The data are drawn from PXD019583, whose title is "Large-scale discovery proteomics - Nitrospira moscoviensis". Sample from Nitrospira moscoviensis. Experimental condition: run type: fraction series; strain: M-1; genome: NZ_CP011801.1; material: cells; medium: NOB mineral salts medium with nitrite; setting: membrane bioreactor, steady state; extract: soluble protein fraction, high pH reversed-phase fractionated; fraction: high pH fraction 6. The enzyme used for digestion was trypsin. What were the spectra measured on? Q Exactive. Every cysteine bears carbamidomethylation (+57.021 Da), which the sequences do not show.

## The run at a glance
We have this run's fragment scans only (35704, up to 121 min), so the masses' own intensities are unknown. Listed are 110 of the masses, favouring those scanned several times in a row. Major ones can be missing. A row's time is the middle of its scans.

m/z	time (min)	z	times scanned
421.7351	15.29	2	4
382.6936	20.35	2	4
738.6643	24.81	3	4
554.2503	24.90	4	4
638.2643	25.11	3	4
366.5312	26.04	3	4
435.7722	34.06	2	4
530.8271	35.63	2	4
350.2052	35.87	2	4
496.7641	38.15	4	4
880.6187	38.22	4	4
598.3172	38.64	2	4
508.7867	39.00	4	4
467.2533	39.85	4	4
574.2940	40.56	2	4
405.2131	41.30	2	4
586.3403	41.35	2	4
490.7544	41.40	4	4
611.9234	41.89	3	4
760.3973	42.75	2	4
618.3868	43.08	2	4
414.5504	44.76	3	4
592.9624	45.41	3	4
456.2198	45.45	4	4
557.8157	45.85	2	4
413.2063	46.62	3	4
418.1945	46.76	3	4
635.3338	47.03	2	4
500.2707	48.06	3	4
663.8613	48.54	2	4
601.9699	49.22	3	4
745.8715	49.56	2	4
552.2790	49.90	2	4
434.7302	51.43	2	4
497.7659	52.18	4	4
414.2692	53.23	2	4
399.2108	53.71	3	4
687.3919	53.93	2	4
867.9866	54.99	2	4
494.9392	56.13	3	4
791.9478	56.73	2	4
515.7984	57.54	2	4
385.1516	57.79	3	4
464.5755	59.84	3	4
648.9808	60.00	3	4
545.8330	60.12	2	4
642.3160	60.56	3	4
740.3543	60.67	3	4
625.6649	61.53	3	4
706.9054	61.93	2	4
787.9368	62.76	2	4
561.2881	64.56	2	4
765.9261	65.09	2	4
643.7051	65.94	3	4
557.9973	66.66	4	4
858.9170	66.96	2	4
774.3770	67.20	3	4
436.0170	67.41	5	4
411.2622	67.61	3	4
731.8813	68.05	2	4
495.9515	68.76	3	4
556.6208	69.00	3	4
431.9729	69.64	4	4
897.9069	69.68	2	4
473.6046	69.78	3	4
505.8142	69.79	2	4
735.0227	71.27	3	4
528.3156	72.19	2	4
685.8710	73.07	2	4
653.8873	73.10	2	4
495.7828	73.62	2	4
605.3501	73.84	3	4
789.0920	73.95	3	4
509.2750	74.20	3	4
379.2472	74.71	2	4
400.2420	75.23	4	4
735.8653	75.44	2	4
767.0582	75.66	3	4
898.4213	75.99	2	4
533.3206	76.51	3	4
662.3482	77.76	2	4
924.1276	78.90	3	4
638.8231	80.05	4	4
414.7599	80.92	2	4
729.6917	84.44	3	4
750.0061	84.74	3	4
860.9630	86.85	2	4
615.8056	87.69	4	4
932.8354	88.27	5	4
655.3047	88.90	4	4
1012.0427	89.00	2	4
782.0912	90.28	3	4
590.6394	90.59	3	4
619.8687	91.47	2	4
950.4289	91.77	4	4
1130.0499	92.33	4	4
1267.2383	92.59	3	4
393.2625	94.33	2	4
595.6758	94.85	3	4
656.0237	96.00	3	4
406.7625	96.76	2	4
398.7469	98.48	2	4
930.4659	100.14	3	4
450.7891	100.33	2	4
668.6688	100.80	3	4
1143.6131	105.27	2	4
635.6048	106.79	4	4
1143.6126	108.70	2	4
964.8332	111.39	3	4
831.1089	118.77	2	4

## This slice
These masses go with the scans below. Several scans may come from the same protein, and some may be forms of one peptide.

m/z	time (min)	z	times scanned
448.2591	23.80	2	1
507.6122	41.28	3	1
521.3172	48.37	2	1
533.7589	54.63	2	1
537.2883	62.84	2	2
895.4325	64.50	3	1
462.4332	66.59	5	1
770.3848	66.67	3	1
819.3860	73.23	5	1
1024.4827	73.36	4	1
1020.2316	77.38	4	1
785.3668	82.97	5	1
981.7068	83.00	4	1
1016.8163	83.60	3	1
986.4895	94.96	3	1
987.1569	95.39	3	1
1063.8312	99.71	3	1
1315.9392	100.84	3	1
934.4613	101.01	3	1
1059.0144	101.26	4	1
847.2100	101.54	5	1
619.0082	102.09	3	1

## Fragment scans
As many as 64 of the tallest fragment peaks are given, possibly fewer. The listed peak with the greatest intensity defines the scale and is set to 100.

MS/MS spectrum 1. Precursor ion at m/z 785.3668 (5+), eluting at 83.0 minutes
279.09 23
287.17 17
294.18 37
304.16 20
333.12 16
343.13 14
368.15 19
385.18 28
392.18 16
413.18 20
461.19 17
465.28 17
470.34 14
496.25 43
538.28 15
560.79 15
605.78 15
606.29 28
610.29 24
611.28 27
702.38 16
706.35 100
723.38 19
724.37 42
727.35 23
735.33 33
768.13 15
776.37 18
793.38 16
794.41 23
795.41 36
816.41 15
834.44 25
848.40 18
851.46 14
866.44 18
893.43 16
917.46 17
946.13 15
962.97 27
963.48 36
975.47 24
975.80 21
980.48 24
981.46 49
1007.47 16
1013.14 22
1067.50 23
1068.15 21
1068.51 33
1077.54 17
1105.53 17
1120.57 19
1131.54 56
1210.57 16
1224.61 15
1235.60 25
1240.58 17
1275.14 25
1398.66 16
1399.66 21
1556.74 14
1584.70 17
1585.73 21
Putative peptide: GASNMFLYDSSAETGKPLTTHQWYDGTQKPWEFK as its M+2 isotope
Probability correct: 0.85
Other possibilities: none close
Protein: Exo-alpha-sialidase (NITMOv2_0447, A0A0K2G7E8)
Labelled peaks: 287.17: TGK internal; 294.18: y2; 333.12: SNM internal; 413.18: PWE internal; 461.19: b5; 560.79: y9++; 706.35: y5; 816.41: y20+++; 834.44: y6; 848.40: y13-NH3++; 1013.14: y26+++; 1067.50: y27+++; 1120.57: y9; 1131.54: y18++; 1235.60: y10; 1398.66: y11; 1399.66: y11 isotope

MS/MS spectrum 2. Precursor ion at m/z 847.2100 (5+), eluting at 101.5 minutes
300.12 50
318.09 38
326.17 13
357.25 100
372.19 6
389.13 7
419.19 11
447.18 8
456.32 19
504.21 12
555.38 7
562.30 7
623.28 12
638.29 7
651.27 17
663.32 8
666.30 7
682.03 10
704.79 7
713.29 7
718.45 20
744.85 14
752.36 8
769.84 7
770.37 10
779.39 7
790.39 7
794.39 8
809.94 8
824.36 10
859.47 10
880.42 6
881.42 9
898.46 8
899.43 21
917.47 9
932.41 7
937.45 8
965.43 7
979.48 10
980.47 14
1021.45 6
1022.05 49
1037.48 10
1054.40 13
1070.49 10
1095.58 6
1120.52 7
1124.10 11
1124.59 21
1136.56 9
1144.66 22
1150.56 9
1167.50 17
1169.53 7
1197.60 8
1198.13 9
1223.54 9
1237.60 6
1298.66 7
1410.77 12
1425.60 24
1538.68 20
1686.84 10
Putative peptide: SDDAGGVWHEISGNLPSDFGFPIDVHAHEPDTIYVVPIK as its M+1 isotope
Probability correct: 0.90
Other possibilities: none close
Protein: Exo-alpha-sialidase (NITMOv2_0447, A0A0K2G7E8)
Labelled peaks: 300.12: PSD internal; 318.09: b3; 326.17: PID internal; 357.25: y3; 372.19: ISGN internal; 389.13: b4; 447.18: PSDF internal; 456.32: y4; 504.21: PSDFG internal; 555.38: y5; 562.30: PIDVH internal; 651.27: PSDFGF internal; 704.79: b14-NH3++; 713.29: b14++; 718.45: y6; 769.84: b15++; 809.94: y14++; 859.47: y15++; 898.46: y24+++; 1021.45: b20++; 1022.05: y18++; 1054.40: b10; 1095.58: y19++; 1124.10: y20++; 1124.59: y20++ isotope; 1144.66: y10; 1167.50: b11; 1298.66: y23++; 1410.77: y12; 1425.60: b14; 1538.68: b15

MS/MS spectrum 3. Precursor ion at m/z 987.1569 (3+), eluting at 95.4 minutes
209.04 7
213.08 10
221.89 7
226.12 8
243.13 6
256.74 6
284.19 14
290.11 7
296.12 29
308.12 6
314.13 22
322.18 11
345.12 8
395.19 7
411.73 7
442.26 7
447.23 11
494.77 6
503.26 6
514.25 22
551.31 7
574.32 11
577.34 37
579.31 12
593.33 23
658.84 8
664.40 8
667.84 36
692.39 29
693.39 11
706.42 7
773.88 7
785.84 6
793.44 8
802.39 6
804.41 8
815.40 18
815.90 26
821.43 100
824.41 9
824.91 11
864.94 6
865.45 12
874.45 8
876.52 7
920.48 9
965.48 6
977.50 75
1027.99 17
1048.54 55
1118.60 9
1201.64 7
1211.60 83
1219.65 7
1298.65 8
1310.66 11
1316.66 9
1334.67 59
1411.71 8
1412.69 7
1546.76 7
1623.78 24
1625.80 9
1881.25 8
Putative peptide: RVWHLEPSLTDPDTVYAGVEDAALFR as its M+2 isotope
Probability correct: 0.99
Other possibilities: none close
Protein: Exo-alpha-sialidase (NITMOv2_0447, A0A0K2G7E8)
Labelled peaks: 213.08: DP internal; 243.13: LE internal; 296.12: EPS-H2O internal; 314.13: EPS internal; 322.18: y2; 442.26: b3; 503.26: b8++; 514.25: PSLTD internal; 551.31: a4; 577.34: y5; 579.31: b4; 658.84: b11-H2O++; 664.40: a5; 667.84: b11++; 692.39: b5; 773.88: b13++; 793.44: a6; 804.41: b6-NH3; 815.40: b14-H2O++; 815.90: b14-NH3++; 821.43: b6; 824.41: b14++; 824.91: b14++ isotope; 864.94: b15-H2O++; 865.45: b15-H2O++ isotope; 920.48: y8; 977.50: y9; 1048.54: y10; 1118.60: b9; 1201.64: b10-H2O; 1211.60: y11; 1219.65: b10; 1310.66: y12; 1316.66: b11-H2O; 1334.67: b11; 1411.71: y13; 1546.76: b13; 1623.78: y15

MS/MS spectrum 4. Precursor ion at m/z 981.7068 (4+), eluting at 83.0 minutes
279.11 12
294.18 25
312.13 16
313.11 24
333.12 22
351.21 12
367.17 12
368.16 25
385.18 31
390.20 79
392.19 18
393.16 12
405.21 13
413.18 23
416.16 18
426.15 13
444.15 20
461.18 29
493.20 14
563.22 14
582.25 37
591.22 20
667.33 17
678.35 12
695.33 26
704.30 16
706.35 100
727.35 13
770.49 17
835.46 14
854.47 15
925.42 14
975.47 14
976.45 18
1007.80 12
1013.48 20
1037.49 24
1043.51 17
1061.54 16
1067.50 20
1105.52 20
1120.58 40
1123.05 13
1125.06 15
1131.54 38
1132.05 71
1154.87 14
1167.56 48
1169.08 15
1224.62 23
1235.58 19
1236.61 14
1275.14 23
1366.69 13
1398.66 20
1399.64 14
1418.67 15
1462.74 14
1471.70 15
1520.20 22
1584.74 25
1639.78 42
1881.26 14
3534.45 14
Putative peptide: GASNMFLYDSSAETGKPLTTHQWYDGTQKPWEFK as its M+3 isotope
Probability correct: 0.50
Other possibilities: GASNMFLYDSSAETGKPLTTHQ[+0.9840]WYDGTQKPWEFK as its M+2 isotope [0.40]
Protein: Exo-alpha-sialidase (NITMOv2_0447, A0A0K2G7E8)
Labelled peaks under the best match: 294.18: y2; 312.13: b4-H2O; 313.11: b4-NH3; 333.12: SNM internal; 367.17: THQ internal; 393.16: NMF internal; 405.21: y3-H2O; 413.18: PWE internal; 444.15: b5-NH3; 461.18: b5; 591.22: b6-NH3; 704.30: b7-NH3; 706.35: y5; 925.42: y14++; 976.45: parent-H2O++++; 1067.50: y27+++; 1120.58: y9; 1131.54: y18++; 1132.05: y18++ isotope; 1398.66: y11; 1584.74: y12

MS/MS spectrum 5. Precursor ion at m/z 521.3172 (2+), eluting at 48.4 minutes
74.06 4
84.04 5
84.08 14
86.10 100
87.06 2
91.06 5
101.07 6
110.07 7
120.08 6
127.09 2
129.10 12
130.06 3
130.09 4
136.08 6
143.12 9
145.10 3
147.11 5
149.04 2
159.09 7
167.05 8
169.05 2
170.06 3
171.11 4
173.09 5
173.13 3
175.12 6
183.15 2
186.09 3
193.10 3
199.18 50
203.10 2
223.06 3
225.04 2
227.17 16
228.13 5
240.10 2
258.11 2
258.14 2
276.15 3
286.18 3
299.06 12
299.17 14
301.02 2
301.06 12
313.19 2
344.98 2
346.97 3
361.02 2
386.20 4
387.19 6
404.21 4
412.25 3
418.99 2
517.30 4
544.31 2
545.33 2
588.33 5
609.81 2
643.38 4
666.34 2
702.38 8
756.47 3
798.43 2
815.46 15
Putative peptide: LILNALQEK
Probability correct: 0.99
Other possibilities: none close
Protein: Ribonuclease (rnhC, A0A0K2G8L7)
Labelled peaks: 84.04: imm E-H2O; 84.08: imm K-NH3; 86.10: imm L/I; 87.06: imm N; 101.07: imm Q; 129.10: y1-H2O; 130.09: y1-NH3; 147.11: y1; 186.09: NA internal; 199.18: a2; 227.17: b2; 228.13: LN internal; 240.10: QE-H2O internal; 258.11: QE internal; 258.14: y2-H2O; 276.15: y2; 299.17: LNA internal; 313.19: ALQ internal; 386.20: y3-H2O; 387.19: y3-NH3; 404.21: y3; 412.25: ILNA internal; 517.30: y4; 588.33: y5; 702.38: y6; 798.43: y7-NH3; 815.46: y7
Further peaks fit a co-eluting peptide: TALIVANALR, 2+, precursor 521.32. Ions: 173.09: b2; 175.12: y1; 286.18: b3; 544.31: y5; 643.38: y6; 756.47: y7

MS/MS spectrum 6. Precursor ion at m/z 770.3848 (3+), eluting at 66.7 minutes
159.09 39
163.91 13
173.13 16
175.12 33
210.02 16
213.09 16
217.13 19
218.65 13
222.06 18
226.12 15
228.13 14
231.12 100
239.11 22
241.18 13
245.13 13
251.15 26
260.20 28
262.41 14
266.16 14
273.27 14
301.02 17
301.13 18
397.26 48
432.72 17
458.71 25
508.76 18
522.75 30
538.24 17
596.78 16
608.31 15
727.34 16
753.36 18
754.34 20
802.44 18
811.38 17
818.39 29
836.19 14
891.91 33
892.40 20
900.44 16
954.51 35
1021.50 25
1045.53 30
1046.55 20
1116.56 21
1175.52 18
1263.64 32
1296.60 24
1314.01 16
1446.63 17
Putative peptide: KHWDVSGPHFAGWELYHLK as its M+2 isotope
Probability correct: 0.90
Other possibilities: none close
Protein: Exo-alpha-sialidase (NITMOv2_0447, A0A0K2G7E8)
Labelled peaks: 159.09: imm W; 260.20: y2; 266.16: b2; 397.26: y3; 522.75: b9++; 753.36: b6; 802.44: y6; 1021.50: y17++; 1045.53: y8; 1116.56: y9; 1263.64: y10

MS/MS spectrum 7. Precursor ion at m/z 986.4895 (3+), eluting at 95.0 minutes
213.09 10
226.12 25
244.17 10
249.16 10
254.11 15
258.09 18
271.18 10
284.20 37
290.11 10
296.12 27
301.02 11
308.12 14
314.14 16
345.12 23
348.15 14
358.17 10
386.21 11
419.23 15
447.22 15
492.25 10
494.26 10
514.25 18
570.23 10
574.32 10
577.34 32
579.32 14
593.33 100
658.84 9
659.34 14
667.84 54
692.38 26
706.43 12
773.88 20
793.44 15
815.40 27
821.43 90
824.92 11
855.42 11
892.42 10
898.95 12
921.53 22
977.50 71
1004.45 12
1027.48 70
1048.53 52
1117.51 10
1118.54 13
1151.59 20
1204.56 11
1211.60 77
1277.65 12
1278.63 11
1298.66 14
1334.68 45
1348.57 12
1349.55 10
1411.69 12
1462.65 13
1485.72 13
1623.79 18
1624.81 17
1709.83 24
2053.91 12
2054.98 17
Putative peptide: RVWHLEPSLTDPDTVYAGVEDAALFR
Probability correct: 0.90
Other possibilities: none close
Protein: Exo-alpha-sialidase (NITMOv2_0447, A0A0K2G7E8)
Labelled peaks: 213.09: DP internal; 296.12: EPS-H2O internal; 314.14: EPS internal; 494.26: b8-H2O++; 514.25: PSLTD internal; 577.34: y5; 579.32: b4; 658.84: b11-H2O++; 659.34: b11-NH3++; 667.84: b11++; 773.88: b13++; 793.44: a6; 815.40: b14-H2O++; 821.43: b6; 977.50: y9; 1048.53: y10; 1211.60: y11; 1334.68: b11; 1411.69: y13; 1623.79: y15

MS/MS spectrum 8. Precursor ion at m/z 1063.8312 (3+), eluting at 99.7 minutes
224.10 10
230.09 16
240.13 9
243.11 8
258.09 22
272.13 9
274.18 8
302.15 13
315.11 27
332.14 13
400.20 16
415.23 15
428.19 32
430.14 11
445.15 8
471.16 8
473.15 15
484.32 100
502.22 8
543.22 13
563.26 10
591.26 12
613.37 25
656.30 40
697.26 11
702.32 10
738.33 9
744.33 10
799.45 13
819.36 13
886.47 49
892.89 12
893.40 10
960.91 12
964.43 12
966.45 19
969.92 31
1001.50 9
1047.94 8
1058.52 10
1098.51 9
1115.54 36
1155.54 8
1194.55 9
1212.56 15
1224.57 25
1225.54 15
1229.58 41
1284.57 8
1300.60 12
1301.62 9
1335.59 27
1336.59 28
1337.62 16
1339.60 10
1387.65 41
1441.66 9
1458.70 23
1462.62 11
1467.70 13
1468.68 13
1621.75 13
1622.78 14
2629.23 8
Putative peptide: LDPCGIYFGTTGGQVYASANGGDSWEPIVR as its M+2 isotope
Probability correct: 0.98
Other possibilities: none close
Protein: Exo-alpha-sialidase (NITMOv2_0447, A0A0K2G7E8)
Labelled peaks: 230.09: PC-CO internal; 243.11: GGQ internal; 258.09: PC internal; 274.18: y2; 315.11: PCG internal; 428.19: PCGI internal; 430.14: DPCG internal; 484.32: y4; 543.22: b5; 591.26: PCGIY internal; 613.37: y5; 656.30: b6; 738.33: PCGIYF internal; 799.45: y6; 819.36: b7; 886.47: y7; 966.45: b8; 1001.50: y8; 1058.52: y9; 1098.51: y10-NH3; 1115.54: y10; 1212.56: y11-NH3; 1225.54: b11; 1229.58: y11; 1300.60: y12; 1339.60: b13; 1387.65: y13; 1441.66: y14-NH3; 1458.70: y14; 1621.75: y15

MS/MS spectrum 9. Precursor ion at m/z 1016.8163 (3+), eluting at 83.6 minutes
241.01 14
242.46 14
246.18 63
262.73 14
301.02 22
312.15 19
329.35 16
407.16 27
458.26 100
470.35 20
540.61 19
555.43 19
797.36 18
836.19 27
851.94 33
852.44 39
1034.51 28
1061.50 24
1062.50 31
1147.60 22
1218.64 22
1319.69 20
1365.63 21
Putative peptide: YERPYSPPAYQDM[+15.9949]LTALNYDALPDVK as its M+2 isotope
Probability correct: 0.85
Other possibilities: none close
Protein: Phosphoribosylformylglycinamidine synthase subunit PurL (purL, A0A0K2G9U4)
Labelled peaks: 246.18: y2; 312.15: PDV internal; 407.16: YQD internal; 458.26: y4; 1034.51: y9; 1061.50: b9; 1062.50: b9 isotope; 1147.60: y10; 1218.64: y11; 1319.69: y12

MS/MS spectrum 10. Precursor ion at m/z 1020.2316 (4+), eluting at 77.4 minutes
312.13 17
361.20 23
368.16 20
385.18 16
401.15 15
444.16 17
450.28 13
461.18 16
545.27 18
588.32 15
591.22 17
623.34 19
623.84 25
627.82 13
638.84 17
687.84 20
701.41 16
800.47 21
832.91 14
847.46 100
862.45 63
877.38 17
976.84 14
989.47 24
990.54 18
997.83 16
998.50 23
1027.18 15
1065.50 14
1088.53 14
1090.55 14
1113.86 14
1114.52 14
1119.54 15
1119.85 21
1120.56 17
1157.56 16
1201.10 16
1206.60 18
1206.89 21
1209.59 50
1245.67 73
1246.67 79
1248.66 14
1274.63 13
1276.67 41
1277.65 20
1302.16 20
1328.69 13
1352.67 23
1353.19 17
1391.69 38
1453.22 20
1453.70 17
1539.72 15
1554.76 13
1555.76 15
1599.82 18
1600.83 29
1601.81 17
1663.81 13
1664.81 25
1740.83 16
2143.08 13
Putative peptide: GASNMFLYDSSAETGKPLTTHQWYDGTQKPWEFKR as its M+1 isotope
Probability correct: 0.90
Other possibilities: none close
Protein: Exo-alpha-sialidase (NITMOv2_0447, A0A0K2G7E8)
Labelled peaks: 312.13: b4-H2O; 444.16: b5-NH3; 450.28: y3; 461.18: b5; 591.22: b6-NH3; 638.84: y10++; 687.84: y11-NH3++; 862.45: y6; 990.54: y7; 997.83: y25+++; 1119.54: y28+++; 1201.10: y19-NH3++; 1209.59: y19++; 1276.67: y10; 1302.16: y21++; 1352.67: y22++; 1391.69: y11; 1539.72: y26++; 1554.76: y12; 1555.76: y12 isotope; 1740.83: y13

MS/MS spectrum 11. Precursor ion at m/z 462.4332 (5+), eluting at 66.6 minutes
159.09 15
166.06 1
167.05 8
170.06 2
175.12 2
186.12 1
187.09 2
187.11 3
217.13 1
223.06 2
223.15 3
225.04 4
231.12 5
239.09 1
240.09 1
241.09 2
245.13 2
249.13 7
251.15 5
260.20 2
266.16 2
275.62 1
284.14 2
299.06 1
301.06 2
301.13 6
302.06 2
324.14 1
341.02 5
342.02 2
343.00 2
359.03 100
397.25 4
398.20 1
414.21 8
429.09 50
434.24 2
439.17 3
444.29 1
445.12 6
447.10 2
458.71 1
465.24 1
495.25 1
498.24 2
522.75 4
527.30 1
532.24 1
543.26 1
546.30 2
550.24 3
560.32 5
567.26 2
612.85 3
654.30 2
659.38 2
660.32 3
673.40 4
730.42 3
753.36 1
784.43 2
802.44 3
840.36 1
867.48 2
Putative peptide: KHWDVSGPHFAGWELYHLK as its M+1 isotope
Probability correct: 0.99
Other possibilities: none close
Protein: Exo-alpha-sialidase (NITMOv2_0447, A0A0K2G7E8)
Labelled peaks: 159.09: imm W; 249.13: b2-NH3; 260.20: y2; 266.16: b2; 275.62: b4-NH3++; 284.14: b4++; 397.25: y3; 522.75: b9++; 550.24: b4-NH3; 560.32: y4; 567.26: b4; 660.32: b12++; 673.40: y5; 753.36: b6; 784.43: y6-H2O; 802.44: y6

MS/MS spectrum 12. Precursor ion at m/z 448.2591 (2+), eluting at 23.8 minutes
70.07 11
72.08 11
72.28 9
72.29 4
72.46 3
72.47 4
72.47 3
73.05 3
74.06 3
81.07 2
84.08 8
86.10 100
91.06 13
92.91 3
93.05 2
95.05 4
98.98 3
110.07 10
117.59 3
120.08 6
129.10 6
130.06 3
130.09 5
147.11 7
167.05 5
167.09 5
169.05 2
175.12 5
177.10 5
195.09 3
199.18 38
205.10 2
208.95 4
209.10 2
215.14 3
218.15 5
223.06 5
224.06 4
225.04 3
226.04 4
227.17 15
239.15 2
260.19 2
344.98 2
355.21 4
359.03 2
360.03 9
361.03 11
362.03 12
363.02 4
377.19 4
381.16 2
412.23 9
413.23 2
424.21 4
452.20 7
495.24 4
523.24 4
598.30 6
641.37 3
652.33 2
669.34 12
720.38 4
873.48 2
Putative peptide: LLAWGHAK
Probability correct: 0.99
Other possibilities: none close
Protein: Ribonuclease (rnhC, A0A0K2G8L7)
Labelled peaks: 84.08: imm K-NH3; 86.10: imm L/I; 110.07: imm H; 129.10: y1-H2O; 130.09: y1-NH3; 147.11: y1; 167.09: GH-CO internal; 195.09: GH internal; 199.18: a2; 209.10: HA internal; 218.15: y2; 227.17: b2; 355.21: y3; 381.16: WGH internal; 412.23: y4; 452.20: AWGH internal; 598.30: y5; 652.33: y6-NH3; 669.34: y6

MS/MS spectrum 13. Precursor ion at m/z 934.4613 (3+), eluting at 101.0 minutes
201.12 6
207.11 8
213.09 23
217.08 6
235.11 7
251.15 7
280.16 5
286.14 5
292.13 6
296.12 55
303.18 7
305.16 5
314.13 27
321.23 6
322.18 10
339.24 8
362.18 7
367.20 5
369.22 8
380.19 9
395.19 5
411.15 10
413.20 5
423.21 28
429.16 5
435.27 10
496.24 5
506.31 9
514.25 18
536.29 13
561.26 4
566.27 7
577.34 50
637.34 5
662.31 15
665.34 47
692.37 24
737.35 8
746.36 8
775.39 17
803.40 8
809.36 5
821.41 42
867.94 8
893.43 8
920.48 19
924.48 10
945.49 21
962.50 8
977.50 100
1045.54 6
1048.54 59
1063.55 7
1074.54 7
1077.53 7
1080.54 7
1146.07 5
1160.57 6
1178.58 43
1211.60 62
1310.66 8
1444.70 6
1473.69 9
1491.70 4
Against scan 7, this peptide measures about 156.08 Da lighter. The peaks in common include that scan's y5, y9, y10 and y11. Moved by the same mass: that scan's b6 to 665.34 (b5 here), b11 to 1178.58 (b10 here).
Putative peptide: VWHLEPSLTDPDTVYAGVEDAALFR
Probability correct: 0.99
Other possibilities: none close
Protein: Exo-alpha-sialidase (NITMOv2_0447, A0A0K2G7E8)
Labelled peaks: 201.12: SL internal; 207.11: YA-CO internal; 213.09: DP internal; 217.08: TD internal; 235.11: YA internal; 251.15: HL internal; 286.14: GVE internal; 292.13: YAG internal; 296.12: EPS-H2O internal; 305.16: y2-NH3; 314.13: EPS internal; 322.18: y2; 362.18: HLE-H2O internal; 380.19: HLE internal; 413.20: PDTV internal; 423.21: b3; 429.16: TDPD internal; 435.27: y3; 506.31: y4; 514.25: PSLTD internal; 536.29: b4; 566.27: WHLE internal; 577.34: y5; 637.34: a5; 665.34: b5; 692.37: y6; 737.35: b13-H2O++; 746.36: b13++; 803.40: y7-H2O; 821.41: y7; 920.48: y8; 962.50: b8; 977.50: y9; 1045.54: b9-H2O; 1048.54: y10; 1063.55: b9; 1160.57: b10-H2O; 1178.58: b10; 1211.60: y11; 1310.66: y12; 1473.69: b13-H2O; 1491.70: b13
Further peaks fit a co-eluting peptide: KPIPGQNDLFETVTHGLPGSAMPSWEGILTEEQR, 4+, precursor 934.46. Ions: 303.18: y2; 339.24: b3; 561.26: y4; 662.31: y5; 775.39: y6; 945.49: y8; 1074.54: y9; 1444.70: y12

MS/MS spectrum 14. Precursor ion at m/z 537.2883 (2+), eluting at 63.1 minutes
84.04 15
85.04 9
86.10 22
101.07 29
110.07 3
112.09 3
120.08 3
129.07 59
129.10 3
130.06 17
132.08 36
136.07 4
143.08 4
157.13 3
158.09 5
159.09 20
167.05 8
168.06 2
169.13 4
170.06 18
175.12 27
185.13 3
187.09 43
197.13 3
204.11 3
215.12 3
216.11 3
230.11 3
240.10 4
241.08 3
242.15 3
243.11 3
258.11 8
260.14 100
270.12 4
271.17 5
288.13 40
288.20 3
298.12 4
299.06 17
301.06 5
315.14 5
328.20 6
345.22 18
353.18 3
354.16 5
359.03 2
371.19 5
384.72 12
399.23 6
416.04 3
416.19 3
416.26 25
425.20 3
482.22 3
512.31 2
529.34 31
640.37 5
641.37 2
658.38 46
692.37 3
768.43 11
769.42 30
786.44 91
Putative peptide: TWQELAGLR
Probability correct: 0.99
Other possibilities: none close
Protein: Exo-alpha-sialidase (NITMOv2_0447, A0A0K2G7E8)
Labelled peaks: 84.04: imm E-H2O; 86.10: imm L/I; 101.07: imm Q; 112.09: imm R-NH3; 129.07: AG internal; 157.13: LA-CO internal; 158.09: y1-NH3; 159.09: imm W; 175.12: y1; 185.13: LA internal; 230.11: QE-CO internal; 240.10: QE-H2O internal; 242.15: LAG internal; 258.11: QE internal; 260.14: a2; 270.12: b2-H2O; 271.17: y2-NH3; 288.13: b2; 288.20: y2; 315.14: WQ internal; 328.20: y3-NH3; 345.22: y3; 353.18: QEL-H2O internal; 371.19: QEL internal; 384.72: y7-H2O++; 399.23: y4-NH3; 416.19: b3; 416.26: y4; 512.31: y5-NH3; 529.34: y5; 640.37: y6-H2O; 658.38: y6; 768.43: y7-H2O; 769.42: y7-NH3; 786.44: y7

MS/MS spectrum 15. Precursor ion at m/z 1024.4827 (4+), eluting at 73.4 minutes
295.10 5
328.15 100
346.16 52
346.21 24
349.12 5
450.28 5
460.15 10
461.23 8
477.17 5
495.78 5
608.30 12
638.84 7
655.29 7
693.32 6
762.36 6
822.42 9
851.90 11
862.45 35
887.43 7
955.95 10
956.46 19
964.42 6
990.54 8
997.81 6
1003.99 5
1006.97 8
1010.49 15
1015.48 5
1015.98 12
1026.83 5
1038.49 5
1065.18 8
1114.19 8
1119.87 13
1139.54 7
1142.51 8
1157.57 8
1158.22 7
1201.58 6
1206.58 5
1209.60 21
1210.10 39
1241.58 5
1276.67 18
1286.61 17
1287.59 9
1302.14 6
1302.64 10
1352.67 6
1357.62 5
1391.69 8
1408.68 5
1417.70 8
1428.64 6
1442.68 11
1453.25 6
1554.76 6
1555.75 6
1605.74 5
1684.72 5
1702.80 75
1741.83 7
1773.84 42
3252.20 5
Putative peptide: GASNM[+15.9949]FLYDSSAETGKPLTTHQWYDGTQKPWEFKR as its M+2 isotope
Probability correct: 0.90
Other possibilities: none close
Protein: Exo-alpha-sialidase (NITMOv2_0447, A0A0K2G7E8)
Labelled peaks: 349.12: SNM[+15.9949] internal; 450.28: y3; 460.15: b5-NH3; 477.17: b5; 495.78: y7++; 638.84: y10++; 862.45: y6; 990.54: y7; 997.81: y25+++; 1026.83: y26+++; 1065.18: y27+++; 1209.60: y19++; 1210.10: y19++ isotope; 1276.67: y10; 1302.14: y21++; 1302.64: y21++ isotope; 1352.67: y22++; 1391.69: y11; 1408.68: y23-NH3++; 1554.76: y12

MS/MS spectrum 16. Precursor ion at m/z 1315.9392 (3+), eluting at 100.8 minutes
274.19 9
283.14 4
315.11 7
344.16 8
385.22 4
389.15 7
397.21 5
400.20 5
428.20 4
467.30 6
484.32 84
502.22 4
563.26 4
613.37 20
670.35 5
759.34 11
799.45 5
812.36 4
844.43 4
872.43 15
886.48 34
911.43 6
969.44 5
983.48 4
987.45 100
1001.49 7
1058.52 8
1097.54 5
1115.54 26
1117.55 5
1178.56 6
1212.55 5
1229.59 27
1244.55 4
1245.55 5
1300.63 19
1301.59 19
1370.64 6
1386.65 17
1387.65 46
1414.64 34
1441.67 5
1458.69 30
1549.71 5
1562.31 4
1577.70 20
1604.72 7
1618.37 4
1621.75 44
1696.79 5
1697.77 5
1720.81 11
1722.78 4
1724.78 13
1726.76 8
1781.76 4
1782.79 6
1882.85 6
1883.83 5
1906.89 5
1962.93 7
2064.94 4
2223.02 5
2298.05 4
Putative peptide: DAMAVDRLDPCGIYFGTTGGQVYASANGGDSWEPIVR
Probability correct: 0.99
Other possibilities: none close
Protein: Exo-alpha-sialidase (NITMOv2_0447, A0A0K2G7E8)
Labelled peaks: 274.19: y2; 315.11: PCG internal; 344.16: TGGQ internal; 385.22: DRL internal; 389.15: b4; 428.20: PCGI internal; 467.30: y4-NH3; 484.32: y4; 613.37: y5; 759.34: b7; 799.45: y6; 844.43: a8; 872.43: b8; 886.48: y7; 969.44: b9-H2O; 983.48: y8-H2O; 987.45: b9; 1001.49: y8; 1058.52: y9; 1097.54: y10-H2O; 1115.54: y10; 1212.55: y11-NH3; 1229.59: y11; 1244.55: b11; 1245.55: b11 isotope; 1300.63: y12; 1370.64: y13-NH3; 1386.65: a13; 1387.65: y13; 1414.64: b13; 1441.67: y14-NH3; 1458.69: y14; 1549.71: a14; 1577.70: b14; 1604.72: y15-NH3; 1621.75: y15; 1696.79: a15; 1720.81: y16; 1724.78: b15; 1882.85: b17; 1906.89: y36-H2O++; 1962.93: y19

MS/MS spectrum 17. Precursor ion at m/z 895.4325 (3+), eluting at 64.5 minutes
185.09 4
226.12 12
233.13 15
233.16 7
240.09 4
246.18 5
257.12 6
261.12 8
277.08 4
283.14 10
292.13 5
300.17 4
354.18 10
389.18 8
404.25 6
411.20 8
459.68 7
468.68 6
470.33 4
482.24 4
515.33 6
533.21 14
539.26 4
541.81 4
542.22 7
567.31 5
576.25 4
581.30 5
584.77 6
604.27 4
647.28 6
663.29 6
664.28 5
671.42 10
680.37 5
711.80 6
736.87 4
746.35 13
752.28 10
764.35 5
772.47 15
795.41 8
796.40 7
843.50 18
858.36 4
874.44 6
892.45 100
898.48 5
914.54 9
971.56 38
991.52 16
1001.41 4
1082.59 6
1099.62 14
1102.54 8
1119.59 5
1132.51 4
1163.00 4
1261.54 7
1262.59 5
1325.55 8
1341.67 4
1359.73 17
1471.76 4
Putative peptide: M[+15.9949]ESHNHPSFIEPYQGAATGVGGILR
Probability correct: 0.99
Other possibilities: none close
Protein: Phosphoribosylformylglycinamidine synthase subunit PurL (purL, A0A0K2G9U4)
Labelled peaks: 257.12: QGA internal; 277.08: b2; 389.18: PYQ internal; 459.68: b8-H2O++; 468.68: b8++; 515.33: y5; 533.21: b9-H2O++; 542.22: b9++; 663.29: b11++; 671.42: y7; 680.37: y14++; 711.80: b12++; 752.28: b6; 772.47: y8; 843.50: y9; 914.54: y10; 971.56: y11; 1082.59: y12-NH3; 1099.62: y12; 1132.51: b10-CH4SO; 1325.55: b11; 1359.73: y14

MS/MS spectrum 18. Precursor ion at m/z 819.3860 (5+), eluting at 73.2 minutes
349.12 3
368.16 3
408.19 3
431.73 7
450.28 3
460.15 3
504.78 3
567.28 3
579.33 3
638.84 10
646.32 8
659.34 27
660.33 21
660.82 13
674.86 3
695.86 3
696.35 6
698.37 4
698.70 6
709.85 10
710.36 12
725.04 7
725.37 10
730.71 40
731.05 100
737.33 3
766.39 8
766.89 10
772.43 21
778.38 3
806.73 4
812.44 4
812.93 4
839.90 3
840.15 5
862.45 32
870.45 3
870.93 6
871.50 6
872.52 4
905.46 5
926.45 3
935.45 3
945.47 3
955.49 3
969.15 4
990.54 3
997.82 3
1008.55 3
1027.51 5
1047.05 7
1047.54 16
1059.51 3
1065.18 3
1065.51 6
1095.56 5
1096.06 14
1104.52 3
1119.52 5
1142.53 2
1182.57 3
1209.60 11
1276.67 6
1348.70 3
Putative peptide: GASNM[+15.9949]FLYDSSAETGKPLTTHQWYDGTQKPWEFKR
Probability correct: 0.90
Other possibilities: none close
Protein: Exo-alpha-sialidase (NITMOv2_0447, A0A0K2G7E8)
Labelled peaks: 349.12: SNM[+15.9949] internal; 408.19: M[+15.9949]FL internal; 431.73: y6++; 450.28: y3; 460.15: b5-NH3; 579.33: y4; 638.84: y10++; 696.35: y11++; 737.33: b7; 806.73: y19+++; 862.45: y6; 870.93: y13++; 926.45: y14-NH3++; 990.54: y7; 997.82: y25+++; 1065.18: y27+++; 1065.51: y27+++ isotope; 1104.52: y17++; 1119.52: y28+++; 1209.60: y19++; 1276.67: y10
Further peaks fit a co-eluting peptide: YTPPSVADYIAGPNHVLPTGGTAR, 3+, precursor 818.75. Ions: 659.34: y7; 772.43: y8; 871.50: y9; 1008.55: y10

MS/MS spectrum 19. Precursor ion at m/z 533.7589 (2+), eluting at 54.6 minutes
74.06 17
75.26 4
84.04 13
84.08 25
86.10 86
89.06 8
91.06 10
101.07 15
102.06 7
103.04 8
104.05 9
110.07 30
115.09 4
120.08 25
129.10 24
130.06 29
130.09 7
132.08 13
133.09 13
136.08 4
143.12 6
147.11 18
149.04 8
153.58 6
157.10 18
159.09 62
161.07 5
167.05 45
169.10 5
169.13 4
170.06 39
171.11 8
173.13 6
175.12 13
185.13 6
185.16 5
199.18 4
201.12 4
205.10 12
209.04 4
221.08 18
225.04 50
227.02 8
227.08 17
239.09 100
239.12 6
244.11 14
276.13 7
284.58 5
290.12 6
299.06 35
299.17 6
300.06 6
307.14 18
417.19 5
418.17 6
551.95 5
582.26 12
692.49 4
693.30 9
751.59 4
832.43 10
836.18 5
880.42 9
Putative peptide: WGIQFQCK
Probability correct: 0.99
Other possibilities: none close
Protein: Lipoprotein (NITMOv2_0150, A0A0K2G6N3)
Labelled peaks: 84.04: imm Q-NH3; 84.08: imm K-NH3; 86.10: imm L/I; 101.07: imm Q; 120.08: imm F; 129.10: y1-H2O; 130.09: y1-NH3; 147.11: y1; 159.09: imm W; 244.11: b2; 290.12: y2-NH3; 299.17: GIQ internal; 307.14: y2; 417.19: y3-H2O; 418.17: y3-NH3; 582.26: y4; 693.30: y5-NH3; 880.42: y7

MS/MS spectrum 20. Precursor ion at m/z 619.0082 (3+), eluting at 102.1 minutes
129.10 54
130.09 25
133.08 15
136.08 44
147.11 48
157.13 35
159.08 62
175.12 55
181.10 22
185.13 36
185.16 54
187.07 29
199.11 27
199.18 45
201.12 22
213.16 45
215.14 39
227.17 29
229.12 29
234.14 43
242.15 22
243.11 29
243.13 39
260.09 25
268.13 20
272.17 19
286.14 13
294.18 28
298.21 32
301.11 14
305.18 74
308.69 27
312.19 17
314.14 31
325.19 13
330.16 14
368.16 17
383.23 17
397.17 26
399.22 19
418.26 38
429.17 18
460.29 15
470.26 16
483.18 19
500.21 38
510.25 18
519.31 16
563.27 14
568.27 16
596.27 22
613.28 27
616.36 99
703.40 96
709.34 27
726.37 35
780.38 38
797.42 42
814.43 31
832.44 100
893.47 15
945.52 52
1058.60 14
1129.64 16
Putative peptide: DANQALLALLESPTIASK
Probability correct: 0.99
Other possibilities: none close
Protein: Phosphoribosylformylglycinamidine synthase subunit PurL (purL, A0A0K2G9U4)
Labelled peaks: 129.10: y1-H2O; 130.09: y1-NH3; 147.11: y1; 157.13: AL-CO internal; 159.08: a2; 181.10: PT-H2O internal; 185.13: AL internal; 187.07: b2; 199.11: PT internal; 199.18: LL-CO internal; 201.12: y4-NH3++; 215.14: TI internal; 227.17: LL internal; 234.14: y2; 243.11: NQ internal; 243.13: LE internal; 268.13: SPT-H2O internal; 286.14: SPT internal; 294.18: PTI-H2O internal; 298.21: ALL internal; 301.11: b3; 305.18: y3; 308.69: y6++; 312.19: PTI internal; 314.14: ANQ internal; 330.16: LES internal; 383.23: PTIA internal; 399.22: SPTI internal; 418.26: y4; 429.17: b4; 470.26: PTIAS internal; 483.18: b5-NH3; 500.21: b5; 519.31: y5; 596.27: b6-NH3; 613.28: b6; 616.36: y6; 703.40: y7; 709.34: b7-NH3; 726.37: b7; 780.38: b8-NH3; 797.42: b8; 814.43: y8-H2O; 832.44: y8; 893.47: b9-NH3; 945.52: y9; 1058.60: y10; 1129.64: y11

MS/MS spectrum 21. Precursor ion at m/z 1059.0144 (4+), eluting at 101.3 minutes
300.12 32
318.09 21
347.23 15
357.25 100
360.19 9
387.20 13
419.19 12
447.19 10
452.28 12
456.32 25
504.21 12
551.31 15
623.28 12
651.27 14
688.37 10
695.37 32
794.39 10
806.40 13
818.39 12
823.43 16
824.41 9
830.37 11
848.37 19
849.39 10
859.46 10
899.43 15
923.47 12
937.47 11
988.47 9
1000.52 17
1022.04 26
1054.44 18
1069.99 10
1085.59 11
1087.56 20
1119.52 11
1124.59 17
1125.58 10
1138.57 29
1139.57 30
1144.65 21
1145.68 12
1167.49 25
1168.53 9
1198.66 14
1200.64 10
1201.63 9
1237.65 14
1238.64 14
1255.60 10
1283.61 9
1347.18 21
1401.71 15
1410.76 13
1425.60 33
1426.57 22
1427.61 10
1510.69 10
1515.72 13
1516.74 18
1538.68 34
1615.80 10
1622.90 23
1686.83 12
Putative peptide: SDDAGGVWHEISGNLPSDFGFPIDVHAHEPDTIYVVPIK as its M+2 isotope
Probability correct: 0.90
Other possibilities: none close
Protein: Exo-alpha-sialidase (NITMOv2_0447, A0A0K2G7E8)
Labelled peaks: 300.12: PSD internal; 318.09: b3; 357.25: y3; 447.19: PSDF internal; 456.32: y4; 504.21: PSDFG internal; 651.27: PSDFGF internal; 859.46: y15++; 1022.04: y18++; 1144.65: y10; 1167.49: b11; 1347.18: y24++; 1410.76: y12; 1425.60: b14; 1510.69: a15; 1538.68: b15

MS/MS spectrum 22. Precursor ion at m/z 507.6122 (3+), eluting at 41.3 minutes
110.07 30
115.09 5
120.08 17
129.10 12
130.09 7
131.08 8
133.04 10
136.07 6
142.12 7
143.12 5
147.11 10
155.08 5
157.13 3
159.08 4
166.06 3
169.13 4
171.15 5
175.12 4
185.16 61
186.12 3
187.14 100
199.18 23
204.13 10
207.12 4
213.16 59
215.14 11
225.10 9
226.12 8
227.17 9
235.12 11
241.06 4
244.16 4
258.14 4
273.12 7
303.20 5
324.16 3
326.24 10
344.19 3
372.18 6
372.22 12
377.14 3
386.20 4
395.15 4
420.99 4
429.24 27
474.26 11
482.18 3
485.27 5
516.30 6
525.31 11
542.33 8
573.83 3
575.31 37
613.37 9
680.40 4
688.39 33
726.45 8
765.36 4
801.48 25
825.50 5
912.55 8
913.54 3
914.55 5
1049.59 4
Putative peptide: TICPHSVIAIGPQK
Probability correct: 0.99
Other possibilities: none close
Protein: Ribonuclease (rnhC, A0A0K2G8L7)
Labelled peaks: 110.07: imm H; 129.10: y1-H2O; 130.09: y1-NH3; 133.04: imm C(cam); 147.11: y1; 187.14: a2; 215.14: b2; 258.14: y2-NH3; 324.16: HSV internal; 372.22: y3; 395.15: CPH internal; 429.24: y4; 482.18: CPHS internal; 516.30: y10-H2O++; 525.31: y10++; 542.33: y5; 573.83: y11++; 575.31: b11++; 613.37: y6; 726.45: y7; 912.55: y9

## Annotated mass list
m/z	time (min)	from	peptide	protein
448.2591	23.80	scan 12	LLAWGHAK	rnhC
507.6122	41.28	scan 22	TICPHSVIAIGPQK	rnhC
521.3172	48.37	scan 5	LILNALQEK	rnhC
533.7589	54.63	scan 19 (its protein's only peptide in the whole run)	WGIQFQCK	Lipoprotein (A0A0K2G6N3) (rests on one peptide)
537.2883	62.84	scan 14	TWQELAGLR	Exo-alpha-sialidase (A0A0K2G7E8)
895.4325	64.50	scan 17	M[+15.9949]ESHNHPSFIEPYQGAATGVGGILR	purL
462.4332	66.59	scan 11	KHWDVSGPHFAGWELYHLK as its M+1 isotope	Exo-alpha-sialidase (A0A0K2G7E8)
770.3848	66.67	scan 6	KHWDVSGPHFAGWELYHLK as its M+2 isotope	Exo-alpha-sialidase (A0A0K2G7E8)
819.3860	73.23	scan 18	GASNM[+15.9949]FLYDSSAETGKPLTTHQWYDGTQKPWEFKR	Exo-alpha-sialidase (A0A0K2G7E8)
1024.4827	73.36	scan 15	GASNM[+15.9949]FLYDSSAETGKPLTTHQWYDGTQKPWEFKR as its M+2 isotope	Exo-alpha-sialidase (A0A0K2G7E8)
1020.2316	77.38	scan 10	GASNMFLYDSSAETGKPLTTHQWYDGTQKPWEFKR as its M+1 isotope	Exo-alpha-sialidase (A0A0K2G7E8)
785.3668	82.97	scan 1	GASNMFLYDSSAETGKPLTTHQWYDGTQKPWEFK as its M+2 isotope	Exo-alpha-sialidase (A0A0K2G7E8)
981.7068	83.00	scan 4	GASNMFLYDSSAETGKPLTTHQWYDGTQKPWEFK as its M+3 isotope (uncertain)	Exo-alpha-sialidase (A0A0K2G7E8)
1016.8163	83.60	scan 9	YERPYSPPAYQDM[+15.9949]LTALNYDALPDVK as its M+2 isotope	purL
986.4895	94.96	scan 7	RVWHLEPSLTDPDTVYAGVEDAALFR	Exo-alpha-sialidase (A0A0K2G7E8)
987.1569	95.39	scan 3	RVWHLEPSLTDPDTVYAGVEDAALFR as its M+2 isotope	Exo-alpha-sialidase (A0A0K2G7E8)
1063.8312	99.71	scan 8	LDPCGIYFGTTGGQVYASANGGDSWEPIVR as its M+2 isotope	Exo-alpha-sialidase (A0A0K2G7E8)
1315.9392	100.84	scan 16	DAMAVDRLDPCGIYFGTTGGQVYASANGGDSWEPIVR	Exo-alpha-sialidase (A0A0K2G7E8)
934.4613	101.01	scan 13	VWHLEPSLTDPDTVYAGVEDAALFR	Exo-alpha-sialidase (A0A0K2G7E8)
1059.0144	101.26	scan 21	SDDAGGVWHEISGNLPSDFGFPIDVHAHEPDTIYVVPIK as its M+2 isotope	Exo-alpha-sialidase (A0A0K2G7E8)
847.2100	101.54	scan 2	SDDAGGVWHEISGNLPSDFGFPIDVHAHEPDTIYVVPIK as its M+1 isotope	Exo-alpha-sialidase (A0A0K2G7E8)
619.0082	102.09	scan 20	DANQALLALLESPTIASK	purL

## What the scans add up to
- Scans 1, 2, 3, 4, 6, 7, 8, 10, 11, 13, 14, 15, 16, 18 and 21: 9 peptides of Exo-alpha-sialidase (NITMOv2_0447, A0A0K2G7E8). These scans cover residues 24-42, 93-152, 159-167, 263-301 and 344-380 of its 393 residues.
- Scans 5, 12 and 22: 3 peptides of Ribonuclease (rnhC, A0A0K2G8L7). These scans cover residues 61-74, 88-95 and 120-128 of its 217 residues.
- Scans 9, 17 and 20: 3 peptides of Phosphoribosylformylglycinamidine synthase subunit PurL (purL, A0A0K2G9U4). These scans cover residues 87-111 and 371-414 of its 743 residues.